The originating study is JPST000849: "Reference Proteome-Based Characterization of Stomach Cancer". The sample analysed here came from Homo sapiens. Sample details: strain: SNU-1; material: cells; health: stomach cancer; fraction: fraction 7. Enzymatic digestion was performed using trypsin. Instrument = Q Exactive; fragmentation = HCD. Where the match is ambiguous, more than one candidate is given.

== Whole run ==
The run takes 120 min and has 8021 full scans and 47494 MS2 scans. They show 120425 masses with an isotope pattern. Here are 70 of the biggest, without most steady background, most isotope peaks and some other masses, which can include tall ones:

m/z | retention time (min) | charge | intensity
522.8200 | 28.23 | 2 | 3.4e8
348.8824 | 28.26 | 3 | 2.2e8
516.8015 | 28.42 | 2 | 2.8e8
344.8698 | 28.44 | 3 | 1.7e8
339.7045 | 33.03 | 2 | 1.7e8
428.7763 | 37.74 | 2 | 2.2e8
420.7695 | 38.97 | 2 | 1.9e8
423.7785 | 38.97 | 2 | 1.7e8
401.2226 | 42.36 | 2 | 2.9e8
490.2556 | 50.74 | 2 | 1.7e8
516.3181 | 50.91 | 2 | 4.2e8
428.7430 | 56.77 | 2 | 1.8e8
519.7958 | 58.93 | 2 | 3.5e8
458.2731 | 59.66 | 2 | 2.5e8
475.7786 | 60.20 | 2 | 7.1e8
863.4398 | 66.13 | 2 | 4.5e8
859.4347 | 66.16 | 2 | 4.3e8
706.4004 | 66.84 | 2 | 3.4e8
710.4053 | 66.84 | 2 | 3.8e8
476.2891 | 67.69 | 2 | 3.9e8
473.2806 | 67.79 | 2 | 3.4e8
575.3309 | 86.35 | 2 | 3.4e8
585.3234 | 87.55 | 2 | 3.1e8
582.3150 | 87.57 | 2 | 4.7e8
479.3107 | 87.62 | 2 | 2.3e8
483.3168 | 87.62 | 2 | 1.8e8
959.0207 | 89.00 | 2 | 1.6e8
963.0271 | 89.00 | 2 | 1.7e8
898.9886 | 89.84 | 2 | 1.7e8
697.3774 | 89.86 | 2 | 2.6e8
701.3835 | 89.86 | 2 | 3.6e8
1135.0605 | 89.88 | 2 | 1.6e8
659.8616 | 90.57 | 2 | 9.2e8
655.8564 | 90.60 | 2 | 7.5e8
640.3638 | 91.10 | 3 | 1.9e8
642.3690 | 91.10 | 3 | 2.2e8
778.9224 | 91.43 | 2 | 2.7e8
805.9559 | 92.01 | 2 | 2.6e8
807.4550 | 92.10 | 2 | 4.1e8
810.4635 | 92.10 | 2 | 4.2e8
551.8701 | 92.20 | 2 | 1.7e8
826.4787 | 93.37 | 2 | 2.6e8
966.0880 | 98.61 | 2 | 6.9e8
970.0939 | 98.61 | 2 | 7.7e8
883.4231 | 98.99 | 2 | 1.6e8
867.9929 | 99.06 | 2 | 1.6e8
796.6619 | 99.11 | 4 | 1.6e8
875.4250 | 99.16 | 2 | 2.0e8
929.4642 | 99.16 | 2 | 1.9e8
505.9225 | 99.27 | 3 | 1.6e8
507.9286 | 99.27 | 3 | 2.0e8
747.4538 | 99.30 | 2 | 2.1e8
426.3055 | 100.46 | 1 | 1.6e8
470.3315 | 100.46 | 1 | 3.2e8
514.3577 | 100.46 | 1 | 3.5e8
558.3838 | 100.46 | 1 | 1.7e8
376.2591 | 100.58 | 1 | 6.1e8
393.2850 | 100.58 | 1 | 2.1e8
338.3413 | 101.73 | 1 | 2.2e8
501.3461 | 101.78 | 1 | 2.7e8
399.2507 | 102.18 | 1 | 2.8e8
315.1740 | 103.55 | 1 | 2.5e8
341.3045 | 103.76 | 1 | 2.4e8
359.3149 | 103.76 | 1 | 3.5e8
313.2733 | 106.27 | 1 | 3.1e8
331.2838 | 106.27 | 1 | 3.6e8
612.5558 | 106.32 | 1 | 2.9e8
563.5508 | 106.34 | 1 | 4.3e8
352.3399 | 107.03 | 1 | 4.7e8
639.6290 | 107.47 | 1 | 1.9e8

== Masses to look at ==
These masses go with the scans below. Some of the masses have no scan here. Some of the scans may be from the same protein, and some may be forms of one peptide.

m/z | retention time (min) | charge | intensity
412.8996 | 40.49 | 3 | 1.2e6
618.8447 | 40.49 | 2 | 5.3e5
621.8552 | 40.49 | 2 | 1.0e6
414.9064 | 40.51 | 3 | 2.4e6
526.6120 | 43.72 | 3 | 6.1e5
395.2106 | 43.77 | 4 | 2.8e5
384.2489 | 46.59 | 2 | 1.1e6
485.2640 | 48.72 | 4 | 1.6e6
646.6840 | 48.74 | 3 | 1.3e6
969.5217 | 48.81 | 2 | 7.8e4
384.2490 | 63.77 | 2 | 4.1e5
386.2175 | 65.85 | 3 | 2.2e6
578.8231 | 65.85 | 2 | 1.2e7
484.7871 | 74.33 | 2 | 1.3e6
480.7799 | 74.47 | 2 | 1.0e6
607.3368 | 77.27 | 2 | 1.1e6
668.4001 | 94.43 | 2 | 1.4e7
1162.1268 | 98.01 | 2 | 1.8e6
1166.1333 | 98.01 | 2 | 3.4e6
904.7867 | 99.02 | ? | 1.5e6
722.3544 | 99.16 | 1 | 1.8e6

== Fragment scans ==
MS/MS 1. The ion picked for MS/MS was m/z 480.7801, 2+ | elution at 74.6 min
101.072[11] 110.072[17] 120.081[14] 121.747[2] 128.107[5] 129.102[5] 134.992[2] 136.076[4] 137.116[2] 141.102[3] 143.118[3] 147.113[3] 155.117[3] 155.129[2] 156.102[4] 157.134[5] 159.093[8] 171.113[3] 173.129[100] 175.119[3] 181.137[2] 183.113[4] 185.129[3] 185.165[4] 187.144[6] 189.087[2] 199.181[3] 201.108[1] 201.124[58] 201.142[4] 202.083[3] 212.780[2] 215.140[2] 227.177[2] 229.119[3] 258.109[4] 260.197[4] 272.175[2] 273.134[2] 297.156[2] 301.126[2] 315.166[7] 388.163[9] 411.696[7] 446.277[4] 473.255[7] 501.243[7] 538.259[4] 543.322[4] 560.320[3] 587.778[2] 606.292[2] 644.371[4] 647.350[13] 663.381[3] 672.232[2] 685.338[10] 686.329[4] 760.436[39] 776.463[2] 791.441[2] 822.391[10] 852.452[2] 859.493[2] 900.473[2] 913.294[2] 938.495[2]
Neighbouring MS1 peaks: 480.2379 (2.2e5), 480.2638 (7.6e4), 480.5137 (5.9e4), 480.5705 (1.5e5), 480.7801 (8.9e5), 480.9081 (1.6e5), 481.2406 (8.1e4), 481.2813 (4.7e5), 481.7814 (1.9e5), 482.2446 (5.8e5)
Match: TVISNWIK
Estimated confidence: 99%
Lower-ranked matches: none close
Explained peaks:
173.129  a2
201.124  b2
760.436  y6
647.350  y5
388.163  internal SNW
159.093  W immonium
501.243  internal ISNW
315.166  internal ISN
129.102  y1-H2O
260.197  y2
183.113  b2-H2O
446.277  y3
147.113  y1
560.320  y4
202.083  internal SN
297.156  internal ISN-H2O

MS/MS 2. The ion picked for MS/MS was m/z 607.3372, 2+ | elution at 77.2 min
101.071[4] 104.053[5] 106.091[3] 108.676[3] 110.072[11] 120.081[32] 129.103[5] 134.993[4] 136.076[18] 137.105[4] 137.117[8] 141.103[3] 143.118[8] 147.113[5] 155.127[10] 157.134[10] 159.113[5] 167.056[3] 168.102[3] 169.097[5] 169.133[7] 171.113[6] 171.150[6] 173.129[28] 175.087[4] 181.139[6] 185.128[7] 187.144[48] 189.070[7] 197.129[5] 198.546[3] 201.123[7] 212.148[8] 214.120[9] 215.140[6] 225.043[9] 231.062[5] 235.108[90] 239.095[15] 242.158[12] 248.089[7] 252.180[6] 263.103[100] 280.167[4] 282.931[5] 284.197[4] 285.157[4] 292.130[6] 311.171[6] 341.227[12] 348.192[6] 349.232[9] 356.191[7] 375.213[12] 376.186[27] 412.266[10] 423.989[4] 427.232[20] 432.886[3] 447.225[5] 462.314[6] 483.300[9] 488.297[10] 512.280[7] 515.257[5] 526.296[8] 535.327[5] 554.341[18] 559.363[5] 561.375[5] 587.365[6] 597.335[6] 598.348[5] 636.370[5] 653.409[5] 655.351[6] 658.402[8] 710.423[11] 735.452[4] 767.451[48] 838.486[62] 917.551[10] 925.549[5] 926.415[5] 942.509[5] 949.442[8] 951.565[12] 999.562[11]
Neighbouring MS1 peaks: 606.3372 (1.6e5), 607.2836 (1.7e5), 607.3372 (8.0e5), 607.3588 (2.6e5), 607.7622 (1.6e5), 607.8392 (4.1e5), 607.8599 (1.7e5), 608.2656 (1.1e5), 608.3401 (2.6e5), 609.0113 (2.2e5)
Match: DFLAGGVAAAVSK(+8)
Estimated confidence: 99%
Lower-ranked matches: none close
Explained peaks:
263.103  b2
235.108  a2
838.486  y10
767.451  y9
120.081  F immonium
376.186  b3
554.341  y6
242.158  y2
951.565  y11
341.227  y3
710.423  y8
412.266  y4
157.134  internal LA-CO
155.127  y1
214.120  internal GGV
483.300  y5
143.118  internal VA-CO
137.117  y1-H2O
185.128  internal LA
171.113  internal VA
348.192  a3
447.225  b4
653.409  y7
285.157  internal AGGV

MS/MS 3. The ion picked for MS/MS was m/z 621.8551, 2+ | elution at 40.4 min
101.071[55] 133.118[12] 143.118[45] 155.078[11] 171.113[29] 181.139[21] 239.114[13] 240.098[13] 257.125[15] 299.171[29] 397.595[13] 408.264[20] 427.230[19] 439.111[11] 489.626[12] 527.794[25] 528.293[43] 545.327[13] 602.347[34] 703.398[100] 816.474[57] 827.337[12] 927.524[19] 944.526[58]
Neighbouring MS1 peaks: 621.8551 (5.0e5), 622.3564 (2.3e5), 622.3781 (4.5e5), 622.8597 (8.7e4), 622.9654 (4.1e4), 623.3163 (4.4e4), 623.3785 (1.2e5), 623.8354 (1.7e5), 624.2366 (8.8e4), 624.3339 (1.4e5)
Match: GLQQITGHGGLR(+6)
Estimated confidence: 99%
Lower-ranked matches: none close
Explained peaks:
703.398  y7
944.526  y9
816.474  y8
101.071  Q immonium
143.118  a2
528.293  y5-NH3
602.347  y6
299.171  b3
171.113  b2
527.794  y10-H2O++
181.139  y1
408.264  y4
927.524  y9-NH3
427.230  b4
257.125  internal QQ
545.327  y5

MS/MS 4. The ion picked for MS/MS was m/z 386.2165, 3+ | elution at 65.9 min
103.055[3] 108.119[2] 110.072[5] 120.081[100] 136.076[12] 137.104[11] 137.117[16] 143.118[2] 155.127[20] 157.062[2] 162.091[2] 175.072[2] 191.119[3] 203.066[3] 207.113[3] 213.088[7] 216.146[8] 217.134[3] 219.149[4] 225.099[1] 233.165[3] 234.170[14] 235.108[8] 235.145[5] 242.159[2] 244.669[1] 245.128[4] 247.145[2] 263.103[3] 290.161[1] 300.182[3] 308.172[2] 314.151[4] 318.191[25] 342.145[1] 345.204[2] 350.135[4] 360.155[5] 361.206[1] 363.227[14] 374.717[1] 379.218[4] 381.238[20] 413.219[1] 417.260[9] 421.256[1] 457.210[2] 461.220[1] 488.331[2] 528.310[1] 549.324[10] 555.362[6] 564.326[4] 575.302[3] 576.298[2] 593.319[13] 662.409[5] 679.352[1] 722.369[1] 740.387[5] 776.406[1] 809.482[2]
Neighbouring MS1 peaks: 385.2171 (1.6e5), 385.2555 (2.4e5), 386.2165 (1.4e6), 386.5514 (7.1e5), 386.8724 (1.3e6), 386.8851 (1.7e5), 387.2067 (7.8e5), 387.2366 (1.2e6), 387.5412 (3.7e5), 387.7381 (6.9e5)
Match: K(+8)PFPDFVYK(+8)
Estimated confidence: 99%
Lower-ranked matches: none close
Explained peaks:
120.081  F immonium
318.191  y2
155.127  y1
381.238  b3
137.117  y1-H2O
234.170  b2
363.227  b3-H2O
593.319  b5
136.076  Y immonium
417.260  y3
235.108  internal DF-CO
213.088  internal PD
740.387  b6
360.155  internal FPD
564.326  y4
245.128  internal PF
219.149  internal FV-CO
217.134  internal PF-CO
263.103  internal DF
300.182  y2-H2O
575.302  b5-H2O
457.210  internal PFPD
247.145  internal FV
679.352  y5
776.406  y6
722.369  b6-H2O

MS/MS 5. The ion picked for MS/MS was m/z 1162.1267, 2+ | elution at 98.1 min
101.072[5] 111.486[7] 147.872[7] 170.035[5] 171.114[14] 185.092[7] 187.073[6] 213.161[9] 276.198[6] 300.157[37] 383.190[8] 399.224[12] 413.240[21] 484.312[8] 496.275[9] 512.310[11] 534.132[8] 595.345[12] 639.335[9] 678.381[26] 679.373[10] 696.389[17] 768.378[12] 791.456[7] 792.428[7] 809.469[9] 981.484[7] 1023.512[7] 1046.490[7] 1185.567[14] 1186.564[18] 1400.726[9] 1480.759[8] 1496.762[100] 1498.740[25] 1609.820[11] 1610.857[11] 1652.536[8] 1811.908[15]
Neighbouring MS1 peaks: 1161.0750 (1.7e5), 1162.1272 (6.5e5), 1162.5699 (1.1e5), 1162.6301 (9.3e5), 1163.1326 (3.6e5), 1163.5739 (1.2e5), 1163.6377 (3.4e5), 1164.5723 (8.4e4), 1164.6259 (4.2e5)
Match: LGEIVTTIPTIGFNVETVEYK
Estimated confidence: 99%
Lower-ranked matches: none close
Explained peaks:
1496.762  y13
300.157  b3
413.240  b4
1186.564  y10 M+1
696.389  b7-H2O
1811.908  y16
171.114  b2
1185.567  y10
399.224  internal GEIV
595.345  b6-H2O
768.378  y6
512.310  b5
1609.820  y14
809.469  b8-H2O
639.335  y5
213.161  internal IV
484.312  a5
981.484  y8
187.073  internal GE

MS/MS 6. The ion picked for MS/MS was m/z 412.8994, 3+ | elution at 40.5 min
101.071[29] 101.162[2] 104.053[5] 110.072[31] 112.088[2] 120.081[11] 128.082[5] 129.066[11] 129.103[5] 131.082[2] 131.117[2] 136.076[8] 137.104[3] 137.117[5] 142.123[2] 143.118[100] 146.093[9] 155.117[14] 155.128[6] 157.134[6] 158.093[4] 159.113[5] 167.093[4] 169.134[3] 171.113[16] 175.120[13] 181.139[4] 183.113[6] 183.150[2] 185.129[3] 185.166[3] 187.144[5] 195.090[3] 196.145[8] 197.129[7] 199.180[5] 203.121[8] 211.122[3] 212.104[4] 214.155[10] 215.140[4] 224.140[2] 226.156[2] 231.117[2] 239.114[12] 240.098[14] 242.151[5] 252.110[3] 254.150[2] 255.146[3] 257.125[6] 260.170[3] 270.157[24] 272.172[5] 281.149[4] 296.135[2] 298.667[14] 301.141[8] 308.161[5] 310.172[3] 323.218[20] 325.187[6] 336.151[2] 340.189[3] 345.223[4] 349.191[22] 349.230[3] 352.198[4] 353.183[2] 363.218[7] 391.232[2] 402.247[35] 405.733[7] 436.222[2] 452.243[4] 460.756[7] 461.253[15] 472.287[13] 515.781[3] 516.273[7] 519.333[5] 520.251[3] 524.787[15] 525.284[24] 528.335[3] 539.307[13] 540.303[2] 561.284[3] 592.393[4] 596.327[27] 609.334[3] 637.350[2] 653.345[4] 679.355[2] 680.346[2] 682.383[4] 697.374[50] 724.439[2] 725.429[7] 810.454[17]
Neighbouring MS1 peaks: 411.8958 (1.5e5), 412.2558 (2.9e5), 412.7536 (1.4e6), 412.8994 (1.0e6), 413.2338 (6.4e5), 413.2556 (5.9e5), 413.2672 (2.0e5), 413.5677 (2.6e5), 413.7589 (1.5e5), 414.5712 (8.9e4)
Relative to scan 3, the neutral mass is about 6.02 Da lighter. Shared peaks include that scan's b2. Moved by the same mass: scan 3's y1 to 175.120, y4 to 402.247, y5 to 539.307, y6 to 596.327, y7 to 697.374.
Match: GLQQITGHGGLR
Estimated confidence: 99%
Lower-ranked matches: none close
Explained peaks:
143.118  a2
697.374  y7
402.247  y4
110.072  H immonium
101.071  Q immonium
596.327  y6
525.284  y10-NH3++
270.157  y5++
349.191  y7++
810.454  y8
171.113  b2
461.253  y9-NH3++
524.787  y10-H2O++
298.667  y6++
175.120  y1
539.307  y5
214.155  internal LQ-CO
197.129  internal IT-H2O
405.733  y8++
460.756  y9-H2O++
257.125  internal QQ
187.144  internal IT-CO
242.151  internal LQ
167.093  internal GH-CO
158.093  y1-NH3
345.223  y3
215.140  internal IT
195.090  internal GH
252.110  internal GHG
340.189  y7-H2O++
296.135  internal TGH
680.346  y7-NH3
112.088  R-NH3 immonium

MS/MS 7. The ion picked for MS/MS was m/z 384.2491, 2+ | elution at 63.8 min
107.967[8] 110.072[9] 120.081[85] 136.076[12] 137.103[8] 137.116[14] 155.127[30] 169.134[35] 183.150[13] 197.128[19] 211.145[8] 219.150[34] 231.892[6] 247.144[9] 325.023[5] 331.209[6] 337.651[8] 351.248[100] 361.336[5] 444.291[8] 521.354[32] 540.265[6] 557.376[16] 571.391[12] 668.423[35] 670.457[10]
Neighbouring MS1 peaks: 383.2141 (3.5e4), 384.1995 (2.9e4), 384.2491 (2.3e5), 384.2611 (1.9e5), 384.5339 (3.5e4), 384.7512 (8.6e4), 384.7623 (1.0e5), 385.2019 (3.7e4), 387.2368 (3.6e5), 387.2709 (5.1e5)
Match: VFGIPVK(+8)
Estimated confidence: 98%
Lower-ranked matches: none close
Explained peaks:
351.248  y3
120.081  F immonium
169.134  internal PV-CO
668.423  y6
219.150  a2
521.354  y5
155.127  y1
197.128  internal PV
137.116  y1-H2O
183.150  internal IP-CO
247.144  b2
211.145  internal IP

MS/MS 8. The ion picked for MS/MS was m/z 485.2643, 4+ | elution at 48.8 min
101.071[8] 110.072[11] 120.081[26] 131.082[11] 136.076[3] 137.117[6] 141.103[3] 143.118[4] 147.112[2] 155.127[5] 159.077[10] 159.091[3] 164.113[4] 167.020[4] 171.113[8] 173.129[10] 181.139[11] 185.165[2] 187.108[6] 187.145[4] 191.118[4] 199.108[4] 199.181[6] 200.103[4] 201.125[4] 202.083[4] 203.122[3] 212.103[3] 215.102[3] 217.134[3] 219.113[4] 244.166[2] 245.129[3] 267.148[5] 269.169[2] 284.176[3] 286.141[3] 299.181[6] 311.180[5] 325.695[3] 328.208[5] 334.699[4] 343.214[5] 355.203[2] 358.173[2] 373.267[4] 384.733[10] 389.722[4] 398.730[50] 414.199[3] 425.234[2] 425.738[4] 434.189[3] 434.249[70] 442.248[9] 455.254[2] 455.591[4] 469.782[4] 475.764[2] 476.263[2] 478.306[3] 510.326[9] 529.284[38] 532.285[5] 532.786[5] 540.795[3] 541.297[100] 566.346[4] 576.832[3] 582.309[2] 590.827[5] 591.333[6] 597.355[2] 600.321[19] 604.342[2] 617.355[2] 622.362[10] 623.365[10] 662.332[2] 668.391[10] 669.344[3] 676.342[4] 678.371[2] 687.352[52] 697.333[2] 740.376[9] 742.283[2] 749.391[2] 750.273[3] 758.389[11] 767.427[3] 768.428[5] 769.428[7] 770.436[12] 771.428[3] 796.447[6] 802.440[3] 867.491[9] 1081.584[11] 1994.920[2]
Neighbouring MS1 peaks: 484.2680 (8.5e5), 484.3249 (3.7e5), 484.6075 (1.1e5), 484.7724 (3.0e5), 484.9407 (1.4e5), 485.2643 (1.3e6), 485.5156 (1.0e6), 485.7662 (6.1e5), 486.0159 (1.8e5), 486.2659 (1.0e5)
Match: R(+6)PLHSAQAVDVASASNFR(+6)
Estimated confidence: 99%
Lower-ranked matches: none close
Explained peaks:
541.297  b10++
434.249  b8++
687.352  y6
398.730  b7++
529.284  y4
120.081  F immonium
600.321  y5
110.072  H immonium
758.389  y7
131.082  internal SA-CO
181.139  y1
1081.584  b10
159.077  internal SA
668.391  b6
442.248  y3
740.376  y7-H2O
867.491  b8
510.326  b4
171.113  internal AV
101.071  Q immonium
796.447  b7
299.181  b5++
187.108  internal VD-CO
591.333  b11++ M+1
590.827  b11++
328.208  y2
532.786  b10-NH3++
311.180  y2-NH3
532.285  b10-H2O++
373.267  b3
200.103  internal AQ
202.083  internal SN
164.113  y1-NH3
334.699  b6++
425.738  b8-NH3++
389.722  b7-H2O++
143.118  internal AV-CO
414.199  internal QAVD
325.695  b6-H2O++
669.344  y6-H2O
215.102  internal VD
286.141  internal AVD
358.173  internal SAQA
582.309  y5-H2O
597.355  b5

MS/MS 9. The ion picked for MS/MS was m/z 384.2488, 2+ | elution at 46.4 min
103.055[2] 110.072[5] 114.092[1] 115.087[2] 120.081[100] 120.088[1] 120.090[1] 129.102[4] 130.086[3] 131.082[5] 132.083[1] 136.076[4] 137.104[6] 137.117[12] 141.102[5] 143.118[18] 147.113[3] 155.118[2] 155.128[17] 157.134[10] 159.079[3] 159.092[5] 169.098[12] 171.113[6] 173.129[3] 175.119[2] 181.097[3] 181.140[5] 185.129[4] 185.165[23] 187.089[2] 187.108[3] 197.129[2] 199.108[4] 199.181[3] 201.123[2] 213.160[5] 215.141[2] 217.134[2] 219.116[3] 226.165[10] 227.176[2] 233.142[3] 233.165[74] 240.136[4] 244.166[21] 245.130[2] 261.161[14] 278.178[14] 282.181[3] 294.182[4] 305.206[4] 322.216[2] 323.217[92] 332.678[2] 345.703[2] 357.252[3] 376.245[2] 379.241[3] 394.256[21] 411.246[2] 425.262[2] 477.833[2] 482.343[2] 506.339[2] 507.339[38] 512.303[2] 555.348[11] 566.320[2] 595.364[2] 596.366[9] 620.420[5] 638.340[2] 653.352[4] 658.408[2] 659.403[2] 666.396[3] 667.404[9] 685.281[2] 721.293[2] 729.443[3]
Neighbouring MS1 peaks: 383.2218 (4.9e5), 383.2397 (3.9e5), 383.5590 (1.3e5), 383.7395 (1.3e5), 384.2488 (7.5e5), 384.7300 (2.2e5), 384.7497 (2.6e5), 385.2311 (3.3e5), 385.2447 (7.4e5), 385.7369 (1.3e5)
Match: FILAPAK(+8)
Estimated confidence: 99%
Lower-ranked matches: none close
Explained peaks:
120.081  F immonium
323.217  y3
233.165  a2
507.339  y5
394.256  y4
155.128  y1
261.161  b2
169.098  internal AP
137.117  y1-H2O
226.165  y2
157.134  internal LA-CO
141.102  internal AP-CO
620.420  y6
305.206  y3-H2O
185.129  internal LA
240.136  internal APA
199.181  internal IL-CO
282.181  internal LAP
227.176  internal IL
595.364  b6-H2O
376.245  y4-H2O

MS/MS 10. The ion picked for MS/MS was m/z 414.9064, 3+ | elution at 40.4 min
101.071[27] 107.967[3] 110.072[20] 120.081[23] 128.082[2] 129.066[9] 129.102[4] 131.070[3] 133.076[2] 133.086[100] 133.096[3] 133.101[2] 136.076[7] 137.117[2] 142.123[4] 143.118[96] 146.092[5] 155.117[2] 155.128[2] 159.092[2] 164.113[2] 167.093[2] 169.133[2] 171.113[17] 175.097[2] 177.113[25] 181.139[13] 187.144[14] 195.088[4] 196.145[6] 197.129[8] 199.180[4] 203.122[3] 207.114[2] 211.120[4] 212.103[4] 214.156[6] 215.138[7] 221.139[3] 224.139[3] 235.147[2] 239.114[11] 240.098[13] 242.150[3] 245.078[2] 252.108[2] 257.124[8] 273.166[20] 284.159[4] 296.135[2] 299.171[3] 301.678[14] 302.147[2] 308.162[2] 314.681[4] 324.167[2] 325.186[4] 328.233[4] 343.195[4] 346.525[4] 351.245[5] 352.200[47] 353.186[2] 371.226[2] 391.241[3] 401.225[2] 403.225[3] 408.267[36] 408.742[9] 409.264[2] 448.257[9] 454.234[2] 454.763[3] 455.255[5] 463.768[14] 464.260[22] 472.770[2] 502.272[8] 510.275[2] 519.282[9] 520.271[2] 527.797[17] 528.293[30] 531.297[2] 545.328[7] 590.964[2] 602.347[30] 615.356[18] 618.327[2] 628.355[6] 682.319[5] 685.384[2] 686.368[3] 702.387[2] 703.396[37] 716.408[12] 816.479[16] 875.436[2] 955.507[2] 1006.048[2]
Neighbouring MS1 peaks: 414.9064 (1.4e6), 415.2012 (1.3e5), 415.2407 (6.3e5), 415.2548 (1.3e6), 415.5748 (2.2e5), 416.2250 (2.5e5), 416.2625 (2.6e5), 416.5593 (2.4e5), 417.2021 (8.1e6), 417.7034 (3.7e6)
Same neutral mass as scan 3, at another charge and at about the same time. The peaks in common include scan 3's b2, b3, y1, y4, y5, y6, y7 and y8.
Match: GLQQITGHGGLR(+6)
Estimated confidence: 99%
Lower-ranked matches: none close
Explained peaks:
143.118  a2
352.200  y7++
703.396  y7
408.267  y4
602.347  y6
101.071  Q immonium
464.260  y9-NH3++
273.166  y5++
110.072  H immonium
171.113  b2
527.797  y10-H2O++
816.479  y8
301.678  y6++
463.768  y9-H2O++
187.144  internal IT-CO
181.139  y1
408.742  y8++
197.129  internal IT-H2O
257.124  internal QQ
215.138  internal IT
545.328  y5
214.156  internal LQ-CO
351.245  y3
343.195  y7-H2O++
195.088  internal GH
299.171  b3
242.150  internal LQ
391.241  y4-NH3
686.368  y7-NH3
685.384  y7-H2O
164.113  y1-NH3
167.093  internal GH-CO
252.108  internal GHG
472.770  y9++
296.135  internal TGH
875.436  b9-NH3

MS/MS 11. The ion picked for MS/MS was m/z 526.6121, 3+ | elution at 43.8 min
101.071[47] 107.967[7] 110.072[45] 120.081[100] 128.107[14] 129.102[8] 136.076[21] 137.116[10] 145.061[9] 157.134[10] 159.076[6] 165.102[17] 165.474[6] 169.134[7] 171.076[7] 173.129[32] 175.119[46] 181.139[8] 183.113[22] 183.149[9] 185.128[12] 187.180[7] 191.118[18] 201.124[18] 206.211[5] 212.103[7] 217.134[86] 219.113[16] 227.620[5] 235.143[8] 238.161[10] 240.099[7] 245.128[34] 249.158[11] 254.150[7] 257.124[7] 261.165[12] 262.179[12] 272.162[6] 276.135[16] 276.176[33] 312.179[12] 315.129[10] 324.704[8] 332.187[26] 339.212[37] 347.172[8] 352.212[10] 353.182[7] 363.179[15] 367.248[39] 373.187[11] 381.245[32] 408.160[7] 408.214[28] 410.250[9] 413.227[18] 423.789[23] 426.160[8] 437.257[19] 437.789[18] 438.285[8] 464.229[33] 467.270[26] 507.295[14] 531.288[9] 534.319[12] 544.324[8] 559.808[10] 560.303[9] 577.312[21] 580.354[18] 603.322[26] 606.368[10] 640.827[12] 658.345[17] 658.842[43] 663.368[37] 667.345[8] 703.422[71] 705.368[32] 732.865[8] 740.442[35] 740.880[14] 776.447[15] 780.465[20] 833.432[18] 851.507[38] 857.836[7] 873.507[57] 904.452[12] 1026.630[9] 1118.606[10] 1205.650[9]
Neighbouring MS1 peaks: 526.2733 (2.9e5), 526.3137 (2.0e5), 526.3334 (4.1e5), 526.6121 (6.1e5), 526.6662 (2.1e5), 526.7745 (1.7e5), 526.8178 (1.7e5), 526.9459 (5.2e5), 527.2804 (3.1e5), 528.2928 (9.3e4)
Match: PFQSGSTPLHLTHR
Estimated confidence: 99%
Lower-ranked matches: none close
Explained peaks:
120.081  F immonium
217.134  a2
873.507  y7
101.071  Q immonium
175.119  y1
110.072  H immonium
658.842  y12-NH3++
663.368  y5
245.128  b2
603.322  y11++
332.187  y5++
437.257  y7++
413.227  y3
658.345  y12-H2O++
776.447  y6
740.880  y13++
312.179  y2
373.187  b3
559.808  y10++
1118.606  y10
531.288  y9++
1205.650  y11
667.345  y12++

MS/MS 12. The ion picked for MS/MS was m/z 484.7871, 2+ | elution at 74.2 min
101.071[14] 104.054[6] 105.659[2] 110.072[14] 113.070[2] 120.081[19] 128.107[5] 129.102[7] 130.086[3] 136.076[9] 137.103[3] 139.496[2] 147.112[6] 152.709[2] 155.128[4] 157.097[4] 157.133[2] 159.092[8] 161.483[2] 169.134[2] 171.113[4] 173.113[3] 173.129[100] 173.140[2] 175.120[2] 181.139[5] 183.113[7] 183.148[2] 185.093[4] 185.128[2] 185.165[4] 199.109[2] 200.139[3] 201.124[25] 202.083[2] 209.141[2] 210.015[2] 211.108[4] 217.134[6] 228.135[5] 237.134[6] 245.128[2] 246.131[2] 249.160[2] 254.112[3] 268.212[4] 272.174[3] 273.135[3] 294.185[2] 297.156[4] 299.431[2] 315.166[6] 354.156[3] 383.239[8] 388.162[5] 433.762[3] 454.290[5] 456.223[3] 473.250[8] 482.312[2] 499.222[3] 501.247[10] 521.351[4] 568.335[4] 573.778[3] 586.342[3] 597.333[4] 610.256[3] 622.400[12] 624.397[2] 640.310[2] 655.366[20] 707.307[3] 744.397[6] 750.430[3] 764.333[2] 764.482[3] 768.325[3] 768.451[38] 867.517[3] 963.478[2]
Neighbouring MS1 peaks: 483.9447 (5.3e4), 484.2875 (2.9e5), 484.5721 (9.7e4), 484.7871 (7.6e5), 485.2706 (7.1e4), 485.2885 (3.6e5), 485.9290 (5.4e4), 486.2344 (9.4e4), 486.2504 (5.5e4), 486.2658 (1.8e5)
Relative to scan 1, the neutral mass is about 8.01 Da heavier. Recurring here: that scan's b2. Moved by the same mass: that scan's y1 to 155.128, y2 to 268.212, y3 to 454.290, y4 to 568.335, y5 to 655.366.
Match: TVISNWIK(+8)
Estimated confidence: 99%
Lower-ranked matches: none close
Explained peaks:
173.129  a2
768.451  y6
201.124  b2
655.366  y5
501.247  internal ISNW
159.092  W immonium
183.113  b2-H2O
315.166  internal ISN
454.290  y3
388.162  internal SNW
568.335  y4
297.156  internal ISN-H2O
155.128  y1
268.212  y2
867.517  y7
202.083  internal SN

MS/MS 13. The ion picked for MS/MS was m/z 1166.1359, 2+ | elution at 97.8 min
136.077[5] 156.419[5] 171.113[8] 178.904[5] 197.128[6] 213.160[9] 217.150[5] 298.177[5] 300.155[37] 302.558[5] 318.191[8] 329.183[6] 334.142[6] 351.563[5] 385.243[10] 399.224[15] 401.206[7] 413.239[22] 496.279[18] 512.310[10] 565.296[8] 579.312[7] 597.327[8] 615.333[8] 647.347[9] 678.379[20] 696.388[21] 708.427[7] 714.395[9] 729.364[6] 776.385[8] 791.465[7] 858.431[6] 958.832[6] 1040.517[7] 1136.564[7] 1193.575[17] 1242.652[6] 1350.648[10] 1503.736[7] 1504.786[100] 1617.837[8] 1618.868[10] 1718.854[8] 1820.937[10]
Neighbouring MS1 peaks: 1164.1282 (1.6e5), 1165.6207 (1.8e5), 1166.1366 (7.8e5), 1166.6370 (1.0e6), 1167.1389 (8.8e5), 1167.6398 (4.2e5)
Against scan 5, the neutral mass is about 8.02 Da heavier. Recurring here: that scan's b2, b3, b4 and b5. Moved by the same mass: that scan's y5 to 647.347, y6 to 776.385, y10 to 1193.575, y13 to 1504.786, y14 to 1617.837.
Match: LGEIVTTIPTIGFNVETVEYK(+8)
Estimated confidence: 99%
Lower-ranked matches: none close
Explained peaks:
1504.786  y13
300.155  b3
413.239  b4
696.388  b7-H2O
1193.575  y10
399.224  internal GEIV
385.243  a4
512.310  b5
647.347  y5
714.395  b7
213.160  internal IV
318.191  y2
171.113  b2
776.385  y6
1617.837  y14
1136.564  y9
858.431  y7-NH3
136.077  Y immonium

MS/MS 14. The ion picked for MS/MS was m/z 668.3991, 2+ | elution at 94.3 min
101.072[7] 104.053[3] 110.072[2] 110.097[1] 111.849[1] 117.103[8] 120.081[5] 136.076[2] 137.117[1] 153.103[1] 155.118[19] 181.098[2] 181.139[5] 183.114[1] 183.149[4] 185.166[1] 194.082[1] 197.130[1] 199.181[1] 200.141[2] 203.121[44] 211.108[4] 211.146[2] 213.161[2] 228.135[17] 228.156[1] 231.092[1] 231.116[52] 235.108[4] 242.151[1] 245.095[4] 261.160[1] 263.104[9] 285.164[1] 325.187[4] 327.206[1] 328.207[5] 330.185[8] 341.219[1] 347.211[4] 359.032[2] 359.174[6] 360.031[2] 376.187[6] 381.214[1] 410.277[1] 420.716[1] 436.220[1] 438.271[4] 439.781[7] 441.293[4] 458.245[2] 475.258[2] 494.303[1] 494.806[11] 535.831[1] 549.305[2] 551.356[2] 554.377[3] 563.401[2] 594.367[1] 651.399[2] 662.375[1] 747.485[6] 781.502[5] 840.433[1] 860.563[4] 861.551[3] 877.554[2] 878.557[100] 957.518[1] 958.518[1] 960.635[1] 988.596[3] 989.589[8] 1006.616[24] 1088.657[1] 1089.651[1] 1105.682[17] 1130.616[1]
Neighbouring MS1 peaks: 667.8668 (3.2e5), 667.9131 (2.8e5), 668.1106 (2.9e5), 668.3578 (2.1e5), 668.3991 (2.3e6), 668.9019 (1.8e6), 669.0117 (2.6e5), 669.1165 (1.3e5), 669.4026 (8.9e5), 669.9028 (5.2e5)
Match: VMVQPINLIFR(+6)
Estimated confidence: 99%
Lower-ranked matches: none close
Explained peaks:
878.557  y7
231.116  b2
203.121  a2
1006.616  y8
228.135  internal VQ
1105.682  y9
330.185  b3
989.589  y8-NH3
101.072  Q immonium
439.781  y7++
359.174  internal MVQ
781.502  y6
120.081  F immonium
181.139  y1
328.207  y2
183.149  internal PI-CO
325.187  internal VQP
441.293  y3
438.271  internal VQPI
554.377  y4
104.053  M immonium
200.141  internal VQ-CO
211.146  internal PI
551.356  internal PINLI
458.245  b4
651.399  y5-NH3
1089.651  y9-NH3 M+1
261.160  internal IF
1088.657  y9-NH3
341.219  internal INL

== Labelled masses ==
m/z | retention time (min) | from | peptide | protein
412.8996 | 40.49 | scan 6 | GLQQITGHGGLR | NDUFA12
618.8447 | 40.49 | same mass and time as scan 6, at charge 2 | GLQQITGHGGLR | NDUFA12
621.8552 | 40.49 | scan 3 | GLQQITGHGGLR(+6) | NDUFA12
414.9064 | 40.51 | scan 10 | GLQQITGHGGLR(+6) | NDUFA12
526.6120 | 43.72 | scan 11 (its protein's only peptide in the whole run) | PFQSGSTPLHLTHR | WDHD1 (rests on one peptide)
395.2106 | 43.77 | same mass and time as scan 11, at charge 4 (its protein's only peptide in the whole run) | PFQSGSTPLHLTHR | WDHD1 (rests on one peptide)
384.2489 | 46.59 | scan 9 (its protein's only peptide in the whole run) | FILAPAK(+8) | P4HA1 (rests on one peptide)
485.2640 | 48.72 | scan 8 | R(+6)PLHSAQAVDVASASNFR(+6) | RNPEP
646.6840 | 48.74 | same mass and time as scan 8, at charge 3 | R(+6)PLHSAQAVDVASASNFR(+6) | RNPEP
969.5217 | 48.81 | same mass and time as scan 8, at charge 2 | R(+6)PLHSAQAVDVASASNFR(+6) | RNPEP
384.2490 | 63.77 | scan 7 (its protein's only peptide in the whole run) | VFGIPVK(+8) | TUT7 (rests on one peptide)
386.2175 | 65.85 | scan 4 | K(+8)PFPDFVYK(+8) | DPYSL2
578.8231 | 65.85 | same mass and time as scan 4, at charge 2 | K(+8)PFPDFVYK(+8) | DPYSL2
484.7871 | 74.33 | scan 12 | TVISNWIK(+8) | CRNKL1
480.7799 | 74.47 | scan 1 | TVISNWIK | CRNKL1
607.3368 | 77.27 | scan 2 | DFLAGGVAAAVSK(+8) | SLC25A4
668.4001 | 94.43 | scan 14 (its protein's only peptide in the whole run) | VMVQPINLIFR(+6) | SNRPE (rests on one peptide)
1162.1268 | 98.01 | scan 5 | LGEIVTTIPTIGFNVETVEYK | ARF1 (or a close relative)
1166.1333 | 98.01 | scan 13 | LGEIVTTIPTIGFNVETVEYK(+8) | ARF1 (or a close relative)
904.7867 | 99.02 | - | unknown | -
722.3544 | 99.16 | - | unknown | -